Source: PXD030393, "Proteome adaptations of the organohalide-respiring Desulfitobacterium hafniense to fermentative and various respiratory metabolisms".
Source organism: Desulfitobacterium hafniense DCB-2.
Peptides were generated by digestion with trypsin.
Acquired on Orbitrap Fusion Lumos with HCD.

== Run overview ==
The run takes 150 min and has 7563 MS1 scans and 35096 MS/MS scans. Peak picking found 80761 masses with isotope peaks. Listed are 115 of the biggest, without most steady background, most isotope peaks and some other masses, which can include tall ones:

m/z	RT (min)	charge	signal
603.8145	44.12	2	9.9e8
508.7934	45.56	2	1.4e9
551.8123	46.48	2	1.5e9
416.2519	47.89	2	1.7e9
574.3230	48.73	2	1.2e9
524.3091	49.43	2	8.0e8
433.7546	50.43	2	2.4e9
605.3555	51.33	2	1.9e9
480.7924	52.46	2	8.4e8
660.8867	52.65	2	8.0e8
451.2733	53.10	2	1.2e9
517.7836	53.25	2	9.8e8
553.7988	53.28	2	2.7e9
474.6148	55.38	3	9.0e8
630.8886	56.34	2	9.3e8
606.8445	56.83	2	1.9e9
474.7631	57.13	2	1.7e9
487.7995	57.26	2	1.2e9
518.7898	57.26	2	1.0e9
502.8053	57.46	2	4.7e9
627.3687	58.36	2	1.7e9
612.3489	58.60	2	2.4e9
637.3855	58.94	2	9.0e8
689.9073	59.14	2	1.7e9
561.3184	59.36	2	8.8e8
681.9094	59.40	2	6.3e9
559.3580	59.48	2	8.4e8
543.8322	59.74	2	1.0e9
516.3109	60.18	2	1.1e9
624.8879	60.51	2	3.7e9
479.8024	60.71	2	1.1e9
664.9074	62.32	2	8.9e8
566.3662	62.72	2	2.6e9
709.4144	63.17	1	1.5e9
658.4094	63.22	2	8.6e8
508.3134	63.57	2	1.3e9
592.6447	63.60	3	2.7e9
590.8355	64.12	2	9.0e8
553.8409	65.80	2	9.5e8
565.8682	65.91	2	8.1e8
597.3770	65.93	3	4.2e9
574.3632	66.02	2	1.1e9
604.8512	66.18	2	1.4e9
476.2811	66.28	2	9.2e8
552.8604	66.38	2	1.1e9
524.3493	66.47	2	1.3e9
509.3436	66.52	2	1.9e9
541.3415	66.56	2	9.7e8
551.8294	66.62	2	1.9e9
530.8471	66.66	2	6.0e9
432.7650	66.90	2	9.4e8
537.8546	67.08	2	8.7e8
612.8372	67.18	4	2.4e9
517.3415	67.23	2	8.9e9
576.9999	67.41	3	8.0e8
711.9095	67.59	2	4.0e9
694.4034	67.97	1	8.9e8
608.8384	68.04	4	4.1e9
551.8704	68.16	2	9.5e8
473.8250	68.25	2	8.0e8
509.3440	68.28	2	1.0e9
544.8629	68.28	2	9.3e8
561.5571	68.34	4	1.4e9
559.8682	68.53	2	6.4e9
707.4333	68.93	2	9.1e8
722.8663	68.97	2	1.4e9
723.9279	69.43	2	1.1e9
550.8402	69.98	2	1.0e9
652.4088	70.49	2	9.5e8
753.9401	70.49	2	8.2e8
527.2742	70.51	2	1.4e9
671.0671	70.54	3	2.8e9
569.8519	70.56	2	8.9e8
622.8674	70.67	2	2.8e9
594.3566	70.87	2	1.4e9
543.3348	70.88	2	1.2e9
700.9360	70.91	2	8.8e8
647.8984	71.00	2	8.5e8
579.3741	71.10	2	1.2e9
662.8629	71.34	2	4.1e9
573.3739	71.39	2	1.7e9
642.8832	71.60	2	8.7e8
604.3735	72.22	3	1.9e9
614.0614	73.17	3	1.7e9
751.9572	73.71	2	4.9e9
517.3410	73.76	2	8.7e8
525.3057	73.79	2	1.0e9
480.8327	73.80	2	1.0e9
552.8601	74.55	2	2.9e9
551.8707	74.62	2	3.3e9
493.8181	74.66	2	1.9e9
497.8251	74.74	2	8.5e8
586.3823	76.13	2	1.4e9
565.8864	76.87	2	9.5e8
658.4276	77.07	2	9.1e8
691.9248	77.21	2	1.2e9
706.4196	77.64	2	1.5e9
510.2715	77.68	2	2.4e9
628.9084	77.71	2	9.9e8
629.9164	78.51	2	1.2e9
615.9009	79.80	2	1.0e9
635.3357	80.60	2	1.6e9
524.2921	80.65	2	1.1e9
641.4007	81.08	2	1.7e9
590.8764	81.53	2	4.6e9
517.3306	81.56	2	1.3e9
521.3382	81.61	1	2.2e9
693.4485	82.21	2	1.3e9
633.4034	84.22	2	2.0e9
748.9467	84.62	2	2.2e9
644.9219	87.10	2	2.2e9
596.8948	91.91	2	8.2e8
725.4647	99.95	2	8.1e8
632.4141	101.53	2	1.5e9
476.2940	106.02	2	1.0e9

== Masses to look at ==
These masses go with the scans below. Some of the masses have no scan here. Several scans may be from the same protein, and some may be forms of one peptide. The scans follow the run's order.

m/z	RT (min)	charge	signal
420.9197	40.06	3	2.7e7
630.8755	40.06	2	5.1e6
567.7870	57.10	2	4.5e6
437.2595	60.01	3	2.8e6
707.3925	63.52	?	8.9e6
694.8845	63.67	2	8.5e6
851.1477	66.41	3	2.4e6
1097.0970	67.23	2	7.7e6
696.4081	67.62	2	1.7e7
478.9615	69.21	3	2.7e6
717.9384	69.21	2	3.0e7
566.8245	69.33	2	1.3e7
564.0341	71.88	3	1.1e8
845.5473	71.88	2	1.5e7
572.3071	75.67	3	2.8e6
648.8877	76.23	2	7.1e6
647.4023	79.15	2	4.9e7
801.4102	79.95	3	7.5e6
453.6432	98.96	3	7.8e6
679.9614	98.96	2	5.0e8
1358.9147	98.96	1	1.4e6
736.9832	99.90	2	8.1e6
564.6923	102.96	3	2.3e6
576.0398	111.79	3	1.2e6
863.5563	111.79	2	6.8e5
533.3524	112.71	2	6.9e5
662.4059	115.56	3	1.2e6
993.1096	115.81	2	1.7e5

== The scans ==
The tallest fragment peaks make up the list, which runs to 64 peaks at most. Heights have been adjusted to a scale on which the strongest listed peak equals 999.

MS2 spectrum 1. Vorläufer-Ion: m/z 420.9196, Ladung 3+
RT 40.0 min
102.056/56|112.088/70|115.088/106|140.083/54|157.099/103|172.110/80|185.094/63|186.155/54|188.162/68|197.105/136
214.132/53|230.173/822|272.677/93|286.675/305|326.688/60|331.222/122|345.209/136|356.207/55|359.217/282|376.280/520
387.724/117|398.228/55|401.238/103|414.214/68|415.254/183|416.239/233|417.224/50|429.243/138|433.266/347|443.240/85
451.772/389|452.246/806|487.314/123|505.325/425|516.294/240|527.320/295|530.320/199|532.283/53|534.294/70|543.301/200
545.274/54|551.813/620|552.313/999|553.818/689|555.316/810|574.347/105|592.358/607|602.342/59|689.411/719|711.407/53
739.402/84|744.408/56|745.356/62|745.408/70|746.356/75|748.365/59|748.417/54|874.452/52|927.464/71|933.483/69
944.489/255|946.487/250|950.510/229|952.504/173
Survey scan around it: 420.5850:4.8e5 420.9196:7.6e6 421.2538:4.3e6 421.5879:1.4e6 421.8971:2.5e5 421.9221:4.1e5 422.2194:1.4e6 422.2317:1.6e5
Peak labels:
376.280: y1 +K[TMT6plex]
505.325: y2 +E
592.358: y3 +S
689.411: y4 +P
345.209: y4 2+
451.772: y6 2+ +GR
359.217: b1 +[TMT6plex]-E
416.239: b2 +G
286.675: b3 2+ +R
443.240: b6 2+ +PSE
487.314: y2-H2O
574.347: y3-H2O
398.228: b2-H2O
555.316: b3-NH3
326.688: b4-NH3 2+
739.402: b5-NH3
331.222: a1
102.056: Imm-E
112.088: Imm-R-NH3
230.173: cleaved tag
Best match: [TMT6plex]-EGRPSEK[TMT6plex] (prob. 99%)
From: Polyribonucleotide nucleotidyltransferase (pnp, B8FR00)

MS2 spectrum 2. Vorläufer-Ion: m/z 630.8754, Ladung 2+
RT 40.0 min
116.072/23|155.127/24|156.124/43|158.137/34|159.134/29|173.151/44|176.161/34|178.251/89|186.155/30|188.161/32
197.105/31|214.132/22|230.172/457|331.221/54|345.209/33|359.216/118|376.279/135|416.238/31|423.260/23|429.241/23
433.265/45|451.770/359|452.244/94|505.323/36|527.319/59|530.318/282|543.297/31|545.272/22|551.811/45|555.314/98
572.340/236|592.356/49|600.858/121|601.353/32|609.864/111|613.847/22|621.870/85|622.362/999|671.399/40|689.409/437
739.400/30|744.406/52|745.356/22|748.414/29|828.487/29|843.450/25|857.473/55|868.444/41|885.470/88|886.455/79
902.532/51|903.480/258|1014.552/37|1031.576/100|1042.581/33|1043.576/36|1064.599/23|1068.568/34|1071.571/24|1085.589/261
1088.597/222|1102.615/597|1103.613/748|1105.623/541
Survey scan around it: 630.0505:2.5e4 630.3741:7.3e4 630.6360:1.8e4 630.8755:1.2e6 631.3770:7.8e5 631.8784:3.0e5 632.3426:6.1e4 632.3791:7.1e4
The same neutral mass as scan 1, at another charge and at about the same time. The peaks in common include that scan's b1, b2, y1, y2, y3, y4, y4 2+ and y6 2+.
Peak labels:
376.279: y1 +K[TMT6plex]
505.323: y2 +E
592.356: y3 +S
689.409: y4 +P
345.209: y4 2+
423.260: y5 2+ +R
902.532: y6 +G
451.770: y6 2+
359.216: b1 +[TMT6plex]-E
416.238: b2 +G
572.340: b3 +R
885.470: b6 +PSE
671.399: y4-H2O
828.487: y5-NH3
555.314: b3-NH3
739.400: b5-NH3
868.444: b6-NH3
331.221: a1
857.473: a6
621.870: parent-H2O 2+
622.362: parent-NH3 2+
230.172: cleaved tag
Best match: [TMT6plex]-EGRPSEK[TMT6plex] (prob. 99%)
From: Polyribonucleotide nucleotidyltransferase (pnp, B8FR00)

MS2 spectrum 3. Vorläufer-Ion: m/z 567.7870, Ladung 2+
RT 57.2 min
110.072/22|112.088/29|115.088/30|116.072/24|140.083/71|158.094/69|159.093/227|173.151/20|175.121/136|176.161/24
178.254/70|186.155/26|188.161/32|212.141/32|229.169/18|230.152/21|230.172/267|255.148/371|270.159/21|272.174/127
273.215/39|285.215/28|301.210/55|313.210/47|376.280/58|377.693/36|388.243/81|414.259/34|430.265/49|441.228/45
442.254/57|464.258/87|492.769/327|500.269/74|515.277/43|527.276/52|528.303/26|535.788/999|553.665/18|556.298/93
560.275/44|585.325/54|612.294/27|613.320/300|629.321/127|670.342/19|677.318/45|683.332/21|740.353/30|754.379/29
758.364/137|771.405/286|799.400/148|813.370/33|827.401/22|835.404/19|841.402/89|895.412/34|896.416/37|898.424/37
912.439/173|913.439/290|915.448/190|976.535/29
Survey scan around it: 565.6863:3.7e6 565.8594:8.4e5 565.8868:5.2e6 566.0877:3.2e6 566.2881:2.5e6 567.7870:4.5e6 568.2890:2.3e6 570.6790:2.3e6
Peak labels:
175.121: y1 +R
272.174: y2 +P
515.277: y4 +GW
629.321: y5 +N
758.364: y6 +E
677.318: b4
158.094: y1-NH3
255.148: y2-NH3
441.228: y3-NH3
612.294: y5-NH3
740.353: y6-H2O
442.254: b2-CH4SO
556.298: b3-CH4SO
613.320: b4-CH4SO
799.400: b5-CH4SO
535.788: parent-CH4SO 2+
112.088: Imm-R-NH3
159.093: Imm-W
230.172: cleaved tag
Best match: [TMT6plex]-M[Oxidation]ENGWPR (prob. 99%)
From: Uncharacterized protein (Dhaf_2923, B8FYM3)

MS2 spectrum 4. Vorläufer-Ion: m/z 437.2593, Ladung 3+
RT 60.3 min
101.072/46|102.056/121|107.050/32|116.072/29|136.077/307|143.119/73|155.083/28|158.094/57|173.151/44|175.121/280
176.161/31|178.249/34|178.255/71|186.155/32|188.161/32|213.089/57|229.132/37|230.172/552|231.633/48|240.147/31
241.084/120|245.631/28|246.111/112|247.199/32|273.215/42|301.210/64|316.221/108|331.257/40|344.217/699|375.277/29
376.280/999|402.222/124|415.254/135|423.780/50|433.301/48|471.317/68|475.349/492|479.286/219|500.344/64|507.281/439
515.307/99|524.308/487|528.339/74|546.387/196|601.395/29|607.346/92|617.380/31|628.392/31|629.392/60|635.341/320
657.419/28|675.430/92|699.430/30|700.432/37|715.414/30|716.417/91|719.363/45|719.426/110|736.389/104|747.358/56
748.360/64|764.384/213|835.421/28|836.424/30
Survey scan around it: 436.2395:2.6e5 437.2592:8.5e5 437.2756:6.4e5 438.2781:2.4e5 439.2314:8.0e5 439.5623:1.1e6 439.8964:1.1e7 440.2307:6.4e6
Peak labels:
376.280: y1 +K[TMT6plex]
475.349: y2 +V
546.387: y3 +A
675.430: y4 +E
344.217: b1 +[TMT6plex]-N
507.281: b2 +Y
635.341: b3 +Q
764.384: b4 +E
835.421: b5 +A
657.419: y4-H2O
747.358: b4-NH3
316.221: a1
479.286: a2
607.346: a3
736.389: a4
101.072: Imm-Q
102.056: Imm-E
136.077: Imm-Y
230.172: cleaved tag
836.424: b5 iso1
Best match: [TMT6plex]-NYQEAVK[TMT6plex] (prob. 99%)
From: Large ribosomal subunit protein uL1 (rplA, B8G1V1)

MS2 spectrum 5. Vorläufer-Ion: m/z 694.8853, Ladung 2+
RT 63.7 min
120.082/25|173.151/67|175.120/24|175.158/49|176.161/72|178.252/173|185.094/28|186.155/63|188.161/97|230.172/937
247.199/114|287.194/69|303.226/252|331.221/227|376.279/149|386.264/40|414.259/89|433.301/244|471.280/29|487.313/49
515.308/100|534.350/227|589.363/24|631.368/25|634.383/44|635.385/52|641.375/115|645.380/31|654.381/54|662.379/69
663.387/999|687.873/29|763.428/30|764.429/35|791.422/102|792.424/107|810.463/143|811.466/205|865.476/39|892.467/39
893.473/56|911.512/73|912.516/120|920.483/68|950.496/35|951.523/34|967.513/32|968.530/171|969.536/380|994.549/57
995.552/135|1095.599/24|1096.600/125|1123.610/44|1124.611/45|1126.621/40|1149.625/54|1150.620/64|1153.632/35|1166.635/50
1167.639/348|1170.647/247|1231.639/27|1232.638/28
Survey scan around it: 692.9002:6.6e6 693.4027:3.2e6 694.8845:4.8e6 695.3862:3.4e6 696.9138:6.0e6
Peak labels:
376.279: y1 +K[TMT6plex]
433.301: y2 +G
534.350: y3 +T
663.387: y4 +Q[Deamidated]
810.463: y5 +F
911.512: y6 +T
331.221: b1 +[TMT6plex]-T
645.380: y4-H2O
994.549: y7-CH4SO
414.259: b2-CH4SO
515.308: b3-CH4SO
662.379: b4-CH4SO
791.422: b5-CH4SO
892.467: b6-CH4SO
303.226: a1
120.082: Imm-F
230.172: cleaved tag
Best match: [TMT6plex]-TM[Oxidation]TFQ[Deamidated]TGK[TMT6plex] (prob. 99%)
From: Polyribonucleotide nucleotidyltransferase (pnp, B8FR00)

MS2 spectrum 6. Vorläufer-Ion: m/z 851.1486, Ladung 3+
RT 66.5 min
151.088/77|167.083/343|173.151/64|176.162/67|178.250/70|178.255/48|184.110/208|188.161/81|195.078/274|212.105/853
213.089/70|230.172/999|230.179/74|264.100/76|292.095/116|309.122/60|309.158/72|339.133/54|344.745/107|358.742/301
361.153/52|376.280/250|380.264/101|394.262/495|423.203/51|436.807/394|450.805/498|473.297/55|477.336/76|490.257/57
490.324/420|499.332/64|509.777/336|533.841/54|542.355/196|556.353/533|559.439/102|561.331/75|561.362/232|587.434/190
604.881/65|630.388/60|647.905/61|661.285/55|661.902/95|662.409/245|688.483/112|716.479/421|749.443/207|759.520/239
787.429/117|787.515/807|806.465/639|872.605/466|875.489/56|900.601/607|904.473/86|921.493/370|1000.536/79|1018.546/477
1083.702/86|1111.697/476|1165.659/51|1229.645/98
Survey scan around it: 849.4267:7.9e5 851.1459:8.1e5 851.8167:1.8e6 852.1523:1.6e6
Peak labels:
376.280: y1 +K[TMT6plex]
490.324: y2 +N
561.362: y3 +A
662.409: y4 +T
749.443: y5 +S
806.465: y6 +G
921.493: y7 +N[Deamidated]
1018.546: y8 +P
509.777: y8 2+
1229.645: y10 +PN
587.434: b1 +[TMT6plex]-K[TMT6plex]
716.479: b2 +E
358.742: b2 2+
787.515: b3 +A
394.262: b3 2+
900.601: b4 +L
450.805: b4 2+
499.332: b5 2+ +P
1111.697: b6 +N
556.353: b6 2+
604.881: b7 2+ +P
661.902: b8 2+ +N
473.297: y2-NH3
904.473: y7-NH3
1000.536: y8-H2O
559.439: a1
688.483: a2
759.520: a3
872.605: a4
1083.702: a6
184.110: internal PN-CO
212.105: internal PN
213.089: internal PN[Deamidated]
309.158: internal PNP
423.203: internal PNPN
230.172: cleaved tag
Best match: [TMT6plex]-K[TMT6plex]EALPNPNPNPN[Deamidated]GSTANK[TMT6plex] (prob. 99%)
From: Polyribonucleotide nucleotidyltransferase (pnp, B8FR00)

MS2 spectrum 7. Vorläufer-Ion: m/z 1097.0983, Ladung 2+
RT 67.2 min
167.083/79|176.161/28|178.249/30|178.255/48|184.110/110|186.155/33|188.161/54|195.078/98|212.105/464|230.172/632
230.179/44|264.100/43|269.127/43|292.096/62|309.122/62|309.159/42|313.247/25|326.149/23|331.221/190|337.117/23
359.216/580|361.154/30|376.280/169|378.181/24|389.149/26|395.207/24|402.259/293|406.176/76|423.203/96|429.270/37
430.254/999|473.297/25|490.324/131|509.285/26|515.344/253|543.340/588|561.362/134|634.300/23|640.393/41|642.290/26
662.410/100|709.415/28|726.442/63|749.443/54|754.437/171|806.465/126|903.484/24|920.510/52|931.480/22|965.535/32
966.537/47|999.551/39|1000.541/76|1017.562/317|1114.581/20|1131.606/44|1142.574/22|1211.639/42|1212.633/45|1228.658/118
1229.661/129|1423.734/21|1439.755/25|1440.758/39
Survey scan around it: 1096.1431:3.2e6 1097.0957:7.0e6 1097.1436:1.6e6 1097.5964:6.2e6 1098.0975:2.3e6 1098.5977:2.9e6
Compared with scan 6, this peptide measures about 358.24 Da lighter. The peaks in common include scan 6's y1, y2, y3, y4, y5 and y6.
Peak labels:
376.280: y1 +K[TMT6plex]
490.324: y2 +N
561.362: y3 +A
662.410: y4 +T
749.443: y5 +S
806.465: y6 +G
920.510: y7 +N
1017.562: y8 +P
509.285: y8 2+
1131.606: y9 +N
1228.658: y10 +P
1439.755: y12 +PN
359.216: b1 +[TMT6plex]-E
430.254: b2 +A
543.340: b3 +L
640.393: b4 +P
754.437: b5 +N
965.535: b7 +PN
473.297: y2-NH3
903.484: y7-NH3
999.551: y8-H2O
1000.541: y8-NH3
1114.581: y9-NH3
1211.639: y10-NH3
331.221: a1
402.259: a2
515.344: a3
726.442: a5
184.110: internal PN-CO
212.105: internal PN
269.127: internal PNG
309.159: internal PNP
326.149: internal NPN
423.203: internal PNPN
634.300: internal PNPNPN
230.172: cleaved tag
1212.633: y10-NH3 iso1
1229.661: y10 iso1
1440.758: y12 iso1
Best match: [TMT6plex]-EALPNPNPNPNGSTANK[TMT6plex] (prob. 99%)
From: Polyribonucleotide nucleotidyltransferase (pnp, B8FR00)

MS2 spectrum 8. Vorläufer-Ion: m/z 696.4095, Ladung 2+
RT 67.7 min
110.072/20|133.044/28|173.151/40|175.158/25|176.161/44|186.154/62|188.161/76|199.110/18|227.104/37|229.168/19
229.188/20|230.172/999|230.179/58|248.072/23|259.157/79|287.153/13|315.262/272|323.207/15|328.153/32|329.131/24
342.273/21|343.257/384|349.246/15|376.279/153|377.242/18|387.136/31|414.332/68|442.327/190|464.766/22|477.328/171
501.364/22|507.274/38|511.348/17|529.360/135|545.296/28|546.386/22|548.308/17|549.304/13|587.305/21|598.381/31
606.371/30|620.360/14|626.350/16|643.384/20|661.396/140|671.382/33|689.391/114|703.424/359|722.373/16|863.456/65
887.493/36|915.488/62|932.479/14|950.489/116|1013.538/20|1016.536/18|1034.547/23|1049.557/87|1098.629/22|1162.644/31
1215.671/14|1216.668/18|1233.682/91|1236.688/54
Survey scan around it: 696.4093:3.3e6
Peak labels:
376.279: y1 +K[TMT6plex]
477.328: y2 +T
606.371: y3 +E
703.424: y4 +P
863.456: y5 +C[Carbamidomethyl]
950.489: y6 +S
1049.557: y7 +V
343.257: b1 +[TMT6plex]-L
442.327: b2 +V
529.360: b3 +S
689.391: b4 +C[Carbamidomethyl]
915.488: b6 +PE
1016.536: b7 +T
932.479: y6-H2O
511.348: b3-H2O
671.382: b4-H2O
315.262: a1
414.332: a2
501.364: a3
661.396: a4
887.493: a6
199.110: internal PE-CO
227.104: internal PE
248.072: internal SC[Carbamidomethyl]
328.153: internal PET
387.136: internal C[Carbamidomethyl]PE
133.044: Imm-C(cam)
230.172: cleaved tag
Best match: [TMT6plex]-LVSC[Carbamidomethyl]PETK[TMT6plex] (prob. 99%)
From: Beta-lactamase domain protein (Dhaf_3607, B8FQT7)

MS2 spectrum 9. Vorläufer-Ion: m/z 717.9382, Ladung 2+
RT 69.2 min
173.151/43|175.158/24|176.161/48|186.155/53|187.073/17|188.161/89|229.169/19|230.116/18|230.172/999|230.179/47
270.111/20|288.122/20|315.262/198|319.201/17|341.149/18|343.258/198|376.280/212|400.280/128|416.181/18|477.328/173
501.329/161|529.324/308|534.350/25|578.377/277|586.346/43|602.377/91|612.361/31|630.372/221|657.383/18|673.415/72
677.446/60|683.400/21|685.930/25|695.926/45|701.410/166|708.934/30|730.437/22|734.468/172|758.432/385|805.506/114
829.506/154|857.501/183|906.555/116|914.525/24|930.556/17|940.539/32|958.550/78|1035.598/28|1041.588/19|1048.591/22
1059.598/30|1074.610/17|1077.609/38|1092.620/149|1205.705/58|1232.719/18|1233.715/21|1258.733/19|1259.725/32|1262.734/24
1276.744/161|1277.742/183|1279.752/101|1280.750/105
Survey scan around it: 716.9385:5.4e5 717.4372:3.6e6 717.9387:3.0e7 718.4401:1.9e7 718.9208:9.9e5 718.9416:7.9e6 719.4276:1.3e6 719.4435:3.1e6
Peak labels:
376.280: y1 +K[TMT6plex]
477.328: y2 +T
578.377: y3 +T
677.446: y4 +V
734.468: y5 +G
805.506: y6 +A
906.555: y7 +T
1035.598: y8 +E
1092.620: y9 +G
343.258: b1 +[TMT6plex]-L
400.280: b2 +G
529.324: b3 +E
630.372: b4 +T
701.410: b5 +A
758.432: b6 +G
857.501: b7 +V
958.550: b8 +T
1059.598: b9 +T
1074.610: y9-H2O
612.361: b4-H2O
683.400: b5-H2O
940.539: b8-H2O
1041.588: b9-H2O
315.262: a1
501.329: a3
602.377: a4
673.415: a5
730.437: a6
829.506: a7
930.556: a8
708.934: parent-H2O 2+
187.073: internal GE
230.116: internal TAG
270.111: internal GET-H2O
288.122: internal GET
230.172: cleaved tag
Best match: [TMT6plex]-LGETAGVTTK[TMT6plex] (prob. 99%)
From: Pirin domain protein (Dhaf_4026, B8FT20)

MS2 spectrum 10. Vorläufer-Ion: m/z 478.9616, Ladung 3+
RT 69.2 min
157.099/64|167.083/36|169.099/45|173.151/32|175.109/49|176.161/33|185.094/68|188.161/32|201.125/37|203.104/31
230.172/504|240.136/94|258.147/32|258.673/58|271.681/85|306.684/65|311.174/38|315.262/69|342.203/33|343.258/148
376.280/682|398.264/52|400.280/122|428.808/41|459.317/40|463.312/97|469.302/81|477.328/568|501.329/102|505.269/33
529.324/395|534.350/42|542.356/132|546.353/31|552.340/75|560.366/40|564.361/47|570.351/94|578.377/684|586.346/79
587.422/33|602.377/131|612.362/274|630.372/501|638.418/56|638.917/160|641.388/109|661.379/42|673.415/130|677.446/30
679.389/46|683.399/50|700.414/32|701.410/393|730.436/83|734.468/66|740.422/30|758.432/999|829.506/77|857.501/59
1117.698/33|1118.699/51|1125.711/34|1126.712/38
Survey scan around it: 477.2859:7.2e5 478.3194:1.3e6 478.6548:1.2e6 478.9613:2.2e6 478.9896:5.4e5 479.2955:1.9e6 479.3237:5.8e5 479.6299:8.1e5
The same neutral mass as scan 9, in a different charge state and at about the same time. Recurring here: scan 9's b5, b6, b7, y1, y2, y3, y4 and y5.
Peak labels:
376.280: y1 +K[TMT6plex]
477.328: y2 +T
578.377: y3 +T
677.446: y4 +V
734.468: y5 +G
343.258: b1 +[TMT6plex]-L
400.280: b2 +G
529.324: b3 +E
630.372: b4 +T
701.410: b5 +A
758.432: b6 +G
857.501: b7 +V
459.317: y2-H2O
560.366: y3-H2O
612.362: b4-H2O
683.399: b5-H2O
740.422: b6-H2O
315.262: a1
501.329: a3
602.377: a4
673.415: a5
730.436: a6
829.506: a7
157.099: internal GV
175.109: internal TT-CO
185.094: internal TT-H2O
201.125: internal VT
203.104: internal TT
240.136: internal GVT-H2O
258.147: internal GVT
230.172: cleaved tag
Best match: [TMT6plex]-LGETAGVTTK[TMT6plex] (prob. 99%)
From: Pirin domain protein (Dhaf_4026, B8FT20)

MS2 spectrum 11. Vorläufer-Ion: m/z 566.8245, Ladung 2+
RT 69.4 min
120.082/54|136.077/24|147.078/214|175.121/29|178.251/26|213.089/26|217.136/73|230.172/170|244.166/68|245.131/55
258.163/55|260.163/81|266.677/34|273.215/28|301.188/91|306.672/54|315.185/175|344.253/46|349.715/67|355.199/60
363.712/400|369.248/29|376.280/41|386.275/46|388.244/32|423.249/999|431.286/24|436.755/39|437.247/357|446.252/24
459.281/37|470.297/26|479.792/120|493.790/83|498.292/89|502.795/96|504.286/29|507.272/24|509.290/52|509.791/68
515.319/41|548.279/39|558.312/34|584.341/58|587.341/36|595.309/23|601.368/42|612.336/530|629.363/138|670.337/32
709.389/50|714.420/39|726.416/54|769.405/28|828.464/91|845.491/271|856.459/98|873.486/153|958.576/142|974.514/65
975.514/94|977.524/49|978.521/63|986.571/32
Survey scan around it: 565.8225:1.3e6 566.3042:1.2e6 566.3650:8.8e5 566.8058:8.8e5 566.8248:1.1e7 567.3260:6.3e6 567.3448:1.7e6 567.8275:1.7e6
Peak labels:
147.078: y1 +Q
260.163: y2 +L
504.286: y4 +PF
386.275: b1 +[TMT6plex]-R
515.319: b2 +E
629.363: b3 +N
726.416: b4 +P
363.712: b4 2+
873.486: b5 +F
437.247: b5 2+
986.571: b6 +L
493.790: b6 2+
498.292: b2-NH3
612.336: b3-NH3
709.389: b4-NH3
355.199: b4-NH3 2+
856.459: b5-NH3
601.368: a3
845.491: a5
958.576: a6
558.312: parent-NH3 2+
217.136: internal PF-CO
245.131: internal PF
120.082: Imm-F
230.172: cleaved tag
Best match: [TMT6plex]-RENPFLQ (prob. 99%)
From: Beta-lactamase domain protein (Dhaf_3607, B8FQT7)

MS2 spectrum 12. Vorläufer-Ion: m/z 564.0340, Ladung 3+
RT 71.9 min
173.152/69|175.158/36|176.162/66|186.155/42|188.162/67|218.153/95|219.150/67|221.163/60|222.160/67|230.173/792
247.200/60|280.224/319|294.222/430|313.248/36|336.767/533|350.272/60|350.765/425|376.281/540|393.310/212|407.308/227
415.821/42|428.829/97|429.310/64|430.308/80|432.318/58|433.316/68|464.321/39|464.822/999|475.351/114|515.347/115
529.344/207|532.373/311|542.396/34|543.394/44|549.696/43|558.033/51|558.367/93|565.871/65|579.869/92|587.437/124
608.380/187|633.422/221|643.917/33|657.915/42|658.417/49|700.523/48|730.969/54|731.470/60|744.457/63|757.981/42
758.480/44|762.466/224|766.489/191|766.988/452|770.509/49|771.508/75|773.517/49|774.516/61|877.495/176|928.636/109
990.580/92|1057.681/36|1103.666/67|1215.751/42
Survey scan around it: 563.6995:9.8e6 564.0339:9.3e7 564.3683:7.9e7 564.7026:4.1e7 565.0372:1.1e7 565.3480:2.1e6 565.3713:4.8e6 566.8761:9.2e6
Peak labels:
376.281: y1 +K[TMT6plex]
475.351: y2 +V
532.373: y3 +G
633.422: y4 +T
762.466: y5 +E
877.495: y6 +D
990.580: y7 +I
1103.666: y8 +I
587.437: b1 +[TMT6plex]-K[TMT6plex]
294.222: b1 2+
700.523: b2 +I
350.765: b2 2+
407.308: b3 2+ +I
928.636: b4 +D
464.822: b4 2+
1057.681: b5 +E
529.344: b5 2+
579.869: b6 2+ +T
1215.751: b7 +G
608.380: b7 2+
657.915: b8 2+ +V
515.347: y3-NH3
744.457: y5-H2O
558.033: parent-H2O 3+
230.173: cleaved tag
558.367: parent-H2O 3+ iso1
658.417: b8 2+ iso1
Best match: [TMT6plex]-K[TMT6plex]IIDETGVK[TMT6plex] (prob. 99%)
From: Polyribonucleotide nucleotidyltransferase (pnp, B8FR00)

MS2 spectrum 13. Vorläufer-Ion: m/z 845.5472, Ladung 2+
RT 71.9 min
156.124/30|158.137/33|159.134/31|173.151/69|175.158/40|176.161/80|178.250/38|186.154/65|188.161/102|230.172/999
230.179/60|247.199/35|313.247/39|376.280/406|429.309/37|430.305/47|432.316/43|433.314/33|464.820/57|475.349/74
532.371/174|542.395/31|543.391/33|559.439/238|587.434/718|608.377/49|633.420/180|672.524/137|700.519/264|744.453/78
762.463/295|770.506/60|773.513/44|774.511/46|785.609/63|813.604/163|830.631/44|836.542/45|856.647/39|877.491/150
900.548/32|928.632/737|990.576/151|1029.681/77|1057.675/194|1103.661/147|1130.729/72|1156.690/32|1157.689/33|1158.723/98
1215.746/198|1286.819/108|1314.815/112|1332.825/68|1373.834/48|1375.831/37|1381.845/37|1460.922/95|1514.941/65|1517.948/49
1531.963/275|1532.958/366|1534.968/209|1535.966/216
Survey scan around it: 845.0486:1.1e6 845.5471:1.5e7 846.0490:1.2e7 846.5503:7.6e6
Same neutral mass as scan 12, in a different charge state and at about the same time. Recurring here: scan 12's y1, y2, y3, y4, y5, y6, y7 and y8.
Peak labels:
376.280: y1 +K[TMT6plex]
475.349: y2 +V
532.371: y3 +G
633.420: y4 +T
762.463: y5 +E
877.491: y6 +D
990.576: y7 +I
1103.661: y8 +I
587.434: b1 +[TMT6plex]-K[TMT6plex]
700.519: b2 +I
813.604: b3 +I
928.632: b4 +D
464.820: b4 2+
1057.675: b5 +E
1158.723: b6 +T
1215.746: b7 +G
608.377: b7 2+
1314.815: b8 +V
744.453: y5-H2O
559.439: a1
672.524: a2
785.609: a3
1029.681: a5
1130.729: a6
1286.819: a8
836.542: parent-H2O 2+
230.172: cleaved tag
Best match: [TMT6plex]-K[TMT6plex]IIDETGVK[TMT6plex] (prob. 99%)
From: Polyribonucleotide nucleotidyltransferase (pnp, B8FR00)

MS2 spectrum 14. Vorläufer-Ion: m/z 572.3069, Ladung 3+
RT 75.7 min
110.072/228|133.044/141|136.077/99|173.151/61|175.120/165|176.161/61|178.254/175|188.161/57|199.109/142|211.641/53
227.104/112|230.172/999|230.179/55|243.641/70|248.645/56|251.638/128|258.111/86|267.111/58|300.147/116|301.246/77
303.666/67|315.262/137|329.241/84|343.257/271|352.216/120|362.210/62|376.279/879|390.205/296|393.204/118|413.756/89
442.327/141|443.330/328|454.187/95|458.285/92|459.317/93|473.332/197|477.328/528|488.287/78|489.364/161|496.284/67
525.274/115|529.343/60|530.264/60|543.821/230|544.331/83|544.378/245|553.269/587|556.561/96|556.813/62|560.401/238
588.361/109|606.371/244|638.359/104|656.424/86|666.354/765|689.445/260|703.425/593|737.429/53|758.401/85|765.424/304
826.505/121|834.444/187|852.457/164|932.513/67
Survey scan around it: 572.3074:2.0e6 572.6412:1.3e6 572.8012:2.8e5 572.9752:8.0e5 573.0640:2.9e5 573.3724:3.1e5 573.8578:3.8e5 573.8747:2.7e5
Against scan 8, this peptide measures about 323.09 Da heavier. Shared peaks include that scan's y1, y2, y3 and y4. Shifted by that mass: that scan's b1 to 666.354 (b3 here), b2 to 765.424 (b4 here), b3 to 852.457 (b5 here).
Peak labels:
376.279: y1 +K[TMT6plex]
477.328: y2 +T
606.371: y3 +E
703.425: y4 +P
352.216: y4 2+
390.205: b1 +[TMT6plex]-C[Carbamidomethyl]
553.269: b2 +Y
666.354: b3 +L
765.424: b4 +V
852.457: b5 +S
459.317: y2-H2O
588.361: y3-H2O
834.444: b5-H2O
362.210: a1
638.359: a3
737.429: a4
199.109: internal PE-CO
227.104: internal PE
133.044: Imm-C(cam)
136.077: Imm-Y
230.172: cleaved tag
Best match: [TMT6plex]-C[Carbamidomethyl]YLVSC[Carbamidomethyl]PETK[TMT6plex] (prob. 99%)
From: Beta-lactamase domain protein (Dhaf_3607, B8FQT7)

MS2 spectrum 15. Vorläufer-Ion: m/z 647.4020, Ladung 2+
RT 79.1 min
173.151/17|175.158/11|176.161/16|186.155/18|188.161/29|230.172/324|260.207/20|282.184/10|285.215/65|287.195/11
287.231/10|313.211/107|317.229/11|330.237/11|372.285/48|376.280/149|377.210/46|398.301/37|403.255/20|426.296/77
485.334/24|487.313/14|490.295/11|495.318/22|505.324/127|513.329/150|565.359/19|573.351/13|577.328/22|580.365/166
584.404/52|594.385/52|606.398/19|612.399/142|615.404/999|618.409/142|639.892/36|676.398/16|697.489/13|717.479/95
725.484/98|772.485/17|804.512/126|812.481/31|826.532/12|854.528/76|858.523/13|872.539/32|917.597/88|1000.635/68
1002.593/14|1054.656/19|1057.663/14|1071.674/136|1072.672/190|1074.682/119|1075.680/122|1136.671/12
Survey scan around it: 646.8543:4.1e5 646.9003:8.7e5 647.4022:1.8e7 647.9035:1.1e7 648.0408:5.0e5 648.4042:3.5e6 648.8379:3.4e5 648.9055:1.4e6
Peak labels:
376.280: y1 +K[TMT6plex]
505.324: y2 +E
618.409: y3 +I
717.479: y4 +V
804.512: y5 +S
917.597: y6 +L
377.210: b1 +[TMT6plex]-M[Oxidation]
490.295: b2 +L
577.328: b3 +S
676.398: b4 +V
487.313: y2-H2O
426.296: b2-CH4SO
513.329: b3-CH4SO
612.399: b4-CH4SO
725.484: b5-CH4SO
854.528: b6-CH4SO
615.404: parent-CH4SO 2+
230.172: cleaved tag
Best match: [TMT6plex]-M[Oxidation]LSVIEK[TMT6plex] (prob. 99%)
From: Polyribonucleotide nucleotidyltransferase (pnp, B8FR00)

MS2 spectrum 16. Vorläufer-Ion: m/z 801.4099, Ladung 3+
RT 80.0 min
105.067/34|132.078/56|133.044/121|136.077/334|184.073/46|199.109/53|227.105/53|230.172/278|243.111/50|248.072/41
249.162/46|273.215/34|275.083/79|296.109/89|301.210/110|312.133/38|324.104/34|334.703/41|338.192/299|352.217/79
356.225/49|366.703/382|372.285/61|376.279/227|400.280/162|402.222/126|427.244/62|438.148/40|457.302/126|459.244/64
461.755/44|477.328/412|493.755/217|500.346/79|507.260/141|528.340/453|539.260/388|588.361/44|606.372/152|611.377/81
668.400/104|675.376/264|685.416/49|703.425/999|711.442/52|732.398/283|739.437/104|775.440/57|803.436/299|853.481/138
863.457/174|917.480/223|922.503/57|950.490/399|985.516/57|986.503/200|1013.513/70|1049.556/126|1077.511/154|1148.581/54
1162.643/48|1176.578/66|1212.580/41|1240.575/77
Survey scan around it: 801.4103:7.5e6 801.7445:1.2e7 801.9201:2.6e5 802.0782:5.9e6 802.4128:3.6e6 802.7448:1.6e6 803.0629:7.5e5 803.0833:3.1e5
Against scan 14, this peptide measures about 687.31 Da heavier. Recurring here: scan 14's y1, y2, y3, y4 and y4 2+. Shifted by that mass: that scan's b1 to 1077.511 (b9 here), b2 to 1240.575 (b10 here).
Peak labels:
376.279: y1 +K[TMT6plex]
477.328: y2 +T
606.372: y3 +E
703.425: y4 +P
352.217: y4 2+
863.457: y5 +C[Carbamidomethyl]
950.490: y6 +S
1049.556: y7 +V
1162.643: y8 +L
301.210: b1 +[TMT6plex]-A
400.280: b2 +V
457.302: b3 +G
528.340: b4 +A
675.376: b5 +M[Oxidation]
732.398: b6 +G
803.436: b7 +A
917.480: b8 +N
1077.511: b9 +C[Carbamidomethyl]
1240.575: b10 +Y
588.361: y3-H2O
685.416: y4-H2O
611.377: b5-CH4SO
668.400: b6-CH4SO
739.437: b7-CH4SO
853.481: b8-CH4SO
1013.513: b9-CH4SO
1176.578: b10-CH4SO
273.215: a1
372.285: a2
500.346: a4
775.440: a7
1212.580: a10
199.109: internal PE-CO
227.105: internal PE
243.111: internal GAN
248.072: internal SC[Carbamidomethyl]
275.083: internal NC[Carbamidomethyl]
296.109: internal C[Carbamidomethyl]Y-CO
324.104: internal C[Carbamidomethyl]Y
438.148: internal NC[Carbamidomethyl]Y
133.044: Imm-C(cam)
136.077: Imm-Y
230.172: cleaved tag
Best match: [TMT6plex]-AVGAM[Oxidation]GANC[Carbamidomethyl]YLVSC[Carbamidomethyl]PETK[TMT6plex] (prob. 99%)
From: Beta-lactamase domain protein (Dhaf_3607, B8FQT7)

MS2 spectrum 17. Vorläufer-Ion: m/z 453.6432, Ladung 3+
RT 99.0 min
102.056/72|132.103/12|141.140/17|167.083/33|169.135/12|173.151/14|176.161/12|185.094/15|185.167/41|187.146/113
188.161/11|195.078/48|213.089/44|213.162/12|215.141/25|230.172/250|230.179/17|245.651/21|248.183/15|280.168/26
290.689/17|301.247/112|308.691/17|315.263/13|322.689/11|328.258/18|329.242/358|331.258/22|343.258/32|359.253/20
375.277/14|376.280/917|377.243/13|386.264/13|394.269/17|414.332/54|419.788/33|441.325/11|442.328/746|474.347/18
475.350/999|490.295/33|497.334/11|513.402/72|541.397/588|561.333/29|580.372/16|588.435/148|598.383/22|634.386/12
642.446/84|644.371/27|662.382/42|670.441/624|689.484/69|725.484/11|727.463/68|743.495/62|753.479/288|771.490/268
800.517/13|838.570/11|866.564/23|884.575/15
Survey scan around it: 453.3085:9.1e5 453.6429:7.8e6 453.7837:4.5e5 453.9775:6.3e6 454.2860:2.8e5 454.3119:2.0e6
Peak labels:
376.280: y1 +K[TMT6plex]
475.350: y2 +V
588.435: y3 +L
689.484: y4 +T
329.242: b1 +[TMT6plex]-V
442.328: b2 +L
541.397: b3 +V
670.441: b4 +E
771.490: b5 +T
884.575: b6 +L
359.253: y1-NH3
800.517: y5-H2O
753.479: b5-H2O
866.564: b6-H2O
301.247: a1
414.332: a2
513.402: a3
642.446: a4
743.495: a5
185.167: internal LV-CO
187.146: internal TL-CO
213.162: internal LV
215.141: internal TL
102.056: Imm-E
230.172: cleaved tag
Best match: [TMT6plex]-VLVETLVK[TMT6plex] (prob. 99%)
From: Large ribosomal subunit protein uL1 (rplA, B8G1V1)

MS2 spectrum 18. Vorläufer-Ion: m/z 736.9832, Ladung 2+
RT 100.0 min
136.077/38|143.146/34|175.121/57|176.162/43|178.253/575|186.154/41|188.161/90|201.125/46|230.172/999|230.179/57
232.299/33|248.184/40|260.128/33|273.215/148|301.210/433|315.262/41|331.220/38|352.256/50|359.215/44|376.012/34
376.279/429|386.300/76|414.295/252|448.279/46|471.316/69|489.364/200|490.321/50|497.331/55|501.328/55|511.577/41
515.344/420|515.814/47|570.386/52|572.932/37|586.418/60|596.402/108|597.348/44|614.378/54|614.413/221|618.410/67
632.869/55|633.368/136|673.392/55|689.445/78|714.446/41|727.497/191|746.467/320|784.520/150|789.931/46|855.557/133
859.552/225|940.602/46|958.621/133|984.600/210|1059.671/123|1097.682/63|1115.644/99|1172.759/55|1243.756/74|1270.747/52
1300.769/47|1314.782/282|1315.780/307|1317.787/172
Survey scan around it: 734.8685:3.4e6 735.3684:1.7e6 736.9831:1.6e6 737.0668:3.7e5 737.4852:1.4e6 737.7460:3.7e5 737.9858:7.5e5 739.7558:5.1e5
Peak labels:
376.279: y1 +K[TMT6plex]
489.364: y2 +I
618.410: y3 +E
689.445: y4 +A
746.467: y5 +G
859.552: y6 +L
958.621: y7 +V
1059.671: y8 +T
1172.759: y9 +L
301.210: b1 +[TMT6plex]-A
414.295: b2 +L
515.344: b3 +T
614.413: b4 +V
727.497: b5 +L
784.520: b6 +G
855.557: b7 +A
984.600: b8 +E
1097.682: b9 +I
940.602: y7-H2O
497.331: b3-H2O
596.402: b4-H2O
273.215: a1
386.300: a2
586.418: a4
201.125: internal TV
230.172: cleaved tag
Best match: [TMT6plex]-ALTVLGAEIK[TMT6plex] (prob. 99%)
From: Ribosomal RNA small subunit methyltransferase G (rsmG, Q24MA0)

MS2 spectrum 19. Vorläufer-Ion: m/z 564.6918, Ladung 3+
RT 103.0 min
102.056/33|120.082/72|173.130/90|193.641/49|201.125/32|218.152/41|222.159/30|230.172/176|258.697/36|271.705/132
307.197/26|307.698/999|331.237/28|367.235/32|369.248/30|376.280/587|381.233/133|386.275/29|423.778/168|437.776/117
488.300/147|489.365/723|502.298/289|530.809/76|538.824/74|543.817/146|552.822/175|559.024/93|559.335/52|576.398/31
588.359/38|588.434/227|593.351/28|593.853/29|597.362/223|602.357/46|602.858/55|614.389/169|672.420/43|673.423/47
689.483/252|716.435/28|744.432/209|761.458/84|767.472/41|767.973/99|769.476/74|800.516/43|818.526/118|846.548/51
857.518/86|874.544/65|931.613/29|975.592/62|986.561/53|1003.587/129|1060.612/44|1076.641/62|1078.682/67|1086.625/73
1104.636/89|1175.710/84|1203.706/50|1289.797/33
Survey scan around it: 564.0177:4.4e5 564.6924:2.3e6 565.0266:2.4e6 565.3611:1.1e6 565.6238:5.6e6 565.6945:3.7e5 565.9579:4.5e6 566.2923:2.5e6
Peak labels:
376.280: y1 +K[TMT6plex]
489.365: y2 +I
588.434: y3 +V
689.483: y4 +T
818.526: y5 +E
931.613: y6 +L
1078.682: y7 +F
597.362: y8 2+ +D
386.275: b1 +[TMT6plex]-R
193.641: b1 2+
614.389: b3 +LD
307.698: b3 2+
761.458: b4 +F
381.233: b4 2+
874.544: b5 +L
437.776: b5 2+
1003.587: b6 +E
502.298: b6 2+
1104.636: b7 +T
552.822: b7 2+
1203.706: b8 +V
602.357: b8 2+
800.516: y5-H2O
1175.710: y8-H2O
588.359: y8-H2O 2+
744.432: b4-NH3
857.518: b5-NH3
986.561: b6-NH3
1086.625: b7-H2O
543.817: b7-H2O 2+
593.351: b8-H2O 2+
846.548: a5
975.592: a6
1076.641: a7
173.130: internal TV-CO
201.125: internal TV
102.056: Imm-E
120.082: Imm-F
230.172: cleaved tag
593.853: b8-H2O 2+ iso1
602.858: b8 2+ iso1
Best match: [TMT6plex]-RLDFLETVIK[TMT6plex] (prob. 99%)
From: Ribosomal RNA small subunit methyltransferase G (rsmG, Q24MA0)

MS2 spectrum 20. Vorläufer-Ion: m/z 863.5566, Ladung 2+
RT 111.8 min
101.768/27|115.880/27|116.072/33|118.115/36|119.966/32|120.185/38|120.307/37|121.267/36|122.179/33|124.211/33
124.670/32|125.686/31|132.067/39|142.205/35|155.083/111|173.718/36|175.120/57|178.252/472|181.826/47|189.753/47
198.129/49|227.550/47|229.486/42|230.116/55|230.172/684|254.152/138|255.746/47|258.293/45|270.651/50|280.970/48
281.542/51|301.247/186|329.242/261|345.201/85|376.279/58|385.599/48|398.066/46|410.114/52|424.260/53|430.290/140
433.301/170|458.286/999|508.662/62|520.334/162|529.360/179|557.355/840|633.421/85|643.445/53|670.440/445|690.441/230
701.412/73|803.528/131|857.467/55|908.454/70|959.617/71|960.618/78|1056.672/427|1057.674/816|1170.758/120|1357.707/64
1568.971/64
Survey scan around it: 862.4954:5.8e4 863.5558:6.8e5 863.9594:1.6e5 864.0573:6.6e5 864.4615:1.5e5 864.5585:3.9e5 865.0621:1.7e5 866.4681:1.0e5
Peak labels:
376.279: y1 +K[TMT6plex]
433.301: y2 +G
520.334: y3 +S
633.421: y4 +L
690.441: y5 +G
803.528: y6 +L
959.617: y8 +GV
1056.672: y9 +P
329.242: b1 +[TMT6plex]-V
458.286: b2 +E
557.355: b3 +V
670.440: b4 +I
301.247: a1
430.290: a2
529.360: a3
155.083: internal PG
254.152: internal PGV
424.260: internal PGVLG
230.172: cleaved tag
960.618: y8 iso1
Best match: [TMT6plex]-VEVIPGVLGLSGK[TMT6plex] (prob. 99%)
From: Polyribonucleotide nucleotidyltransferase (pnp, B8FR00)

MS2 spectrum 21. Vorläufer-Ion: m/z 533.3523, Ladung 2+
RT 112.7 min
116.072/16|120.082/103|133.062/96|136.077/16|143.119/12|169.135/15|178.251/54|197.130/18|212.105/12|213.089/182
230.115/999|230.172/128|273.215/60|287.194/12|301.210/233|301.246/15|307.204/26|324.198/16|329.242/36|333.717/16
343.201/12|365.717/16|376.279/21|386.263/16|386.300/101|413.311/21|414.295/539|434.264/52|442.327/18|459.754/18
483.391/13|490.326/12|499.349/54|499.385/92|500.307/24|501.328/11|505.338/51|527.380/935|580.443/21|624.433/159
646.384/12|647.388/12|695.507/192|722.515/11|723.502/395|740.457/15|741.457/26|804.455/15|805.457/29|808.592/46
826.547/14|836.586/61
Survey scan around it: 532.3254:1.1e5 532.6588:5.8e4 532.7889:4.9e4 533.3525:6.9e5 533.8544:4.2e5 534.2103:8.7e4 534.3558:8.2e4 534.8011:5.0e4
Peak labels:
133.062: y1 +N
230.115: y2 +P
343.201: y3 +I
301.210: b1 +[TMT6plex]-A
414.295: b2 +L
527.380: b3 +L
624.433: b4 +P
723.502: b5 +V
836.586: b6 +I
212.105: y2-H2O
213.089: y2-NH3
273.215: a1
386.300: a2
499.385: a3
695.507: a5
808.592: a6
169.135: internal PV-CO
197.130: internal PV
230.172: cleaved tag
Best match: [TMT6plex]-ALLPVIPN (prob. 99%)
From: Polyribonucleotide nucleotidyltransferase (pnp, B8FR00)

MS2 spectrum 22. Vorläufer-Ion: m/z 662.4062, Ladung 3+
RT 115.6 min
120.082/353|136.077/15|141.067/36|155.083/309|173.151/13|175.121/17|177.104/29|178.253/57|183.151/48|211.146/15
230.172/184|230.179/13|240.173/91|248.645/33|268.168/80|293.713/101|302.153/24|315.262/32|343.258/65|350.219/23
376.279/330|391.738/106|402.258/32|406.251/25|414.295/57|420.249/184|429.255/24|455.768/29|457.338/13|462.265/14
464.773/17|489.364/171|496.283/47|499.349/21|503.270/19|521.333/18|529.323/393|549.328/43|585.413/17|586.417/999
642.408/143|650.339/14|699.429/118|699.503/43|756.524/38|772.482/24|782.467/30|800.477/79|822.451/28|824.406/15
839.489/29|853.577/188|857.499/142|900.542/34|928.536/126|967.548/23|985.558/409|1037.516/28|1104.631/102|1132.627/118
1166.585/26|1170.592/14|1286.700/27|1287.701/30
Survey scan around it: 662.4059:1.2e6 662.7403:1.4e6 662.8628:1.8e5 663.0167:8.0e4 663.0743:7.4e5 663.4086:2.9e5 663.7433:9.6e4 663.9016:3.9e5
Peak labels:
376.279: y1 +K[TMT6plex]
489.364: y2 +L
586.417: y3 +P
293.713: y3 2+
699.503: y4 +I
756.524: y5 +G
853.577: y6 +P
343.258: b1 +[TMT6plex]-L
414.295: b2 +A
529.323: b3 +D
642.408: b4 +I
699.429: b5 +G
800.477: b6 +T
857.499: b7 +G
928.536: b8 +A
985.558: b9 +G
1132.627: b10 +F
1286.700: b12 +PG
782.467: b6-H2O
839.489: b7-H2O
967.548: b9-H2O
315.262: a1
772.482: a6
900.542: a8
1104.631: a10
155.083: internal PG
183.151: internal IP-CO
211.146: internal IP
268.168: internal PGI
302.153: internal GFP
120.082: Imm-F
230.172: cleaved tag
1287.701: b12 iso1
Best match: [TMT6plex]-LADIGTGAGFPGIPLK[TMT6plex] (prob. 99%)
From: Ribosomal RNA small subunit methyltransferase G (rsmG, Q24MA0)

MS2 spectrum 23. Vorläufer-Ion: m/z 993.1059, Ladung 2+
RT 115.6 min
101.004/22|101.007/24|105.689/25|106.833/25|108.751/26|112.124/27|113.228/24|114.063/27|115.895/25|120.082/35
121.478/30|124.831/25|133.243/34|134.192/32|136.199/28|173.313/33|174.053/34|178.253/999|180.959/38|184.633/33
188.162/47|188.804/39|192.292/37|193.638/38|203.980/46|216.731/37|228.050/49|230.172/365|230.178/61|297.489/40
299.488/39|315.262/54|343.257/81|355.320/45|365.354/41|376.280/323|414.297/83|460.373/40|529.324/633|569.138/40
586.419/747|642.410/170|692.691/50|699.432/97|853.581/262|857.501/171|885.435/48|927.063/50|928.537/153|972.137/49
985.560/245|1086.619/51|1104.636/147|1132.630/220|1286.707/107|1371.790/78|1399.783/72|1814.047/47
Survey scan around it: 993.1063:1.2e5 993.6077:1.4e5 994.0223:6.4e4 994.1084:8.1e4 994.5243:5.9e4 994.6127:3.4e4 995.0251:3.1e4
Same neutral mass as scan 22, at another charge and at about the same time. Shared peaks include that scan's b7, b8, b9, b10, b12, y1, y3 and y6.
Peak labels:
376.280: y1 +K[TMT6plex]
586.419: y3 +PL
853.581: y6 +PGI
343.257: b1 +[TMT6plex]-L
414.297: b2 +A
529.324: b3 +D
642.410: b4 +I
699.432: b5 +G
857.501: b7 +TG
928.537: b8 +A
985.560: b9 +G
1132.630: b10 +F
1286.707: b12 +PG
1399.783: b13 +I
315.262: a1
1104.636: a10
1371.790: a13
120.082: Imm-F
230.172: cleaved tag
Best match: [TMT6plex]-LADIGTGAGFPGIPLK[TMT6plex] (prob. 99%)
From: Ribosomal RNA small subunit methyltransferase G (rsmG, Q24MA0)

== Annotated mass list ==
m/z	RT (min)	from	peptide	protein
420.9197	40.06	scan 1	[TMT6plex]-EGRPSEK[TMT6plex]	pnp
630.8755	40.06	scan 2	[TMT6plex]-EGRPSEK[TMT6plex]	pnp
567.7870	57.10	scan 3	[TMT6plex]-M[Oxidation]ENGWPR	Uncharacterized protein (B8FYM3)
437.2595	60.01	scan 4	[TMT6plex]-NYQEAVK[TMT6plex]	rplA
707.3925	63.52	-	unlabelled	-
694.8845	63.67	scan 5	[TMT6plex]-TM[Oxidation]TFQ[Deamidated]TGK[TMT6plex]	pnp
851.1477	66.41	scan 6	[TMT6plex]-K[TMT6plex]EALPNPNPNPN[Deamidated]GSTANK[TMT6plex]	pnp
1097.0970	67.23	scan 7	[TMT6plex]-EALPNPNPNPNGSTANK[TMT6plex]	pnp
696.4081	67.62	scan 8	[TMT6plex]-LVSC[Carbamidomethyl]PETK[TMT6plex]	Beta-lactamase domain protein (B8FQT7)
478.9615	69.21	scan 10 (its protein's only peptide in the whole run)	[TMT6plex]-LGETAGVTTK[TMT6plex]	Pirin domain protein (B8FT20) (rests on one peptide)
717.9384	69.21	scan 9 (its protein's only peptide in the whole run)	[TMT6plex]-LGETAGVTTK[TMT6plex]	Pirin domain protein (B8FT20) (rests on one peptide)
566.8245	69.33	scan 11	[TMT6plex]-RENPFLQ	Beta-lactamase domain protein (B8FQT7)
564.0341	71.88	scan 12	[TMT6plex]-K[TMT6plex]IIDETGVK[TMT6plex]	pnp
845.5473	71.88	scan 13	[TMT6plex]-K[TMT6plex]IIDETGVK[TMT6plex]	pnp
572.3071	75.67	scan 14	[TMT6plex]-C[Carbamidomethyl]YLVSC[Carbamidomethyl]PETK[TMT6plex]	Beta-lactamase domain protein (B8FQT7)
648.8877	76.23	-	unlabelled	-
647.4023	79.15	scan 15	[TMT6plex]-M[Oxidation]LSVIEK[TMT6plex]	pnp
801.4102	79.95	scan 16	[TMT6plex]-AVGAM[Oxidation]GANC[Carbamidomethyl]YLVSC[Carbamidomethyl]PETK[TMT6plex]	Beta-lactamase domain protein (B8FQT7)
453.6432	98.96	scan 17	[TMT6plex]-VLVETLVK[TMT6plex]	rplA
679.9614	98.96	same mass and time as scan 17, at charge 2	[TMT6plex]-VLVETLVK[TMT6plex]	rplA
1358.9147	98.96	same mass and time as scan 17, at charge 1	[TMT6plex]-VLVETLVK[TMT6plex]	rplA
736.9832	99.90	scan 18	[TMT6plex]-ALTVLGAEIK[TMT6plex]	rsmG
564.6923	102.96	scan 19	[TMT6plex]-RLDFLETVIK[TMT6plex]	rsmG
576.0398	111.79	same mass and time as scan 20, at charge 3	[TMT6plex]-VEVIPGVLGLSGK[TMT6plex]	pnp
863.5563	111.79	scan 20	[TMT6plex]-VEVIPGVLGLSGK[TMT6plex]	pnp
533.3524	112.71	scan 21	[TMT6plex]-ALLPVIPN	pnp
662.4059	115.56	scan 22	[TMT6plex]-LADIGTGAGFPGIPLK[TMT6plex]	rsmG
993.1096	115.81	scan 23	[TMT6plex]-LADIGTGAGFPGIPLK[TMT6plex]	rsmG

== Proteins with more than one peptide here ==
- Scans 1, 2, 5, 6, 7, 12, 13, 15, 20 and 21: 8 peptides of Polyribonucleotide nucleotidyltransferase (pnp, B8FR00). These scans cover residues 16-23, 82-88, 415-422, 542-548, 583-591, 644-656 and 701-718 of its 723 residues.
- Scans 4 and 17: 2 peptides of Large ribosomal subunit protein uL1 (rplA, B8G1V1). These scans cover residues 7-13 and 191-198 of its 230 residues.
- Scans 8, 11, 14 and 16: 4 peptides of Beta-lactamase domain protein (Dhaf_3607, B8FQT7). These scans cover residues 6-23 and 199-205 of its 205 residues.
- Scans 18, 19, 22 and 23: 3 peptides of Ribosomal RNA small subunit methyltransferase G (rsmG, Q24MA0). These scans cover residues 74-89, 106-115 and 188-197 of its 239 residues.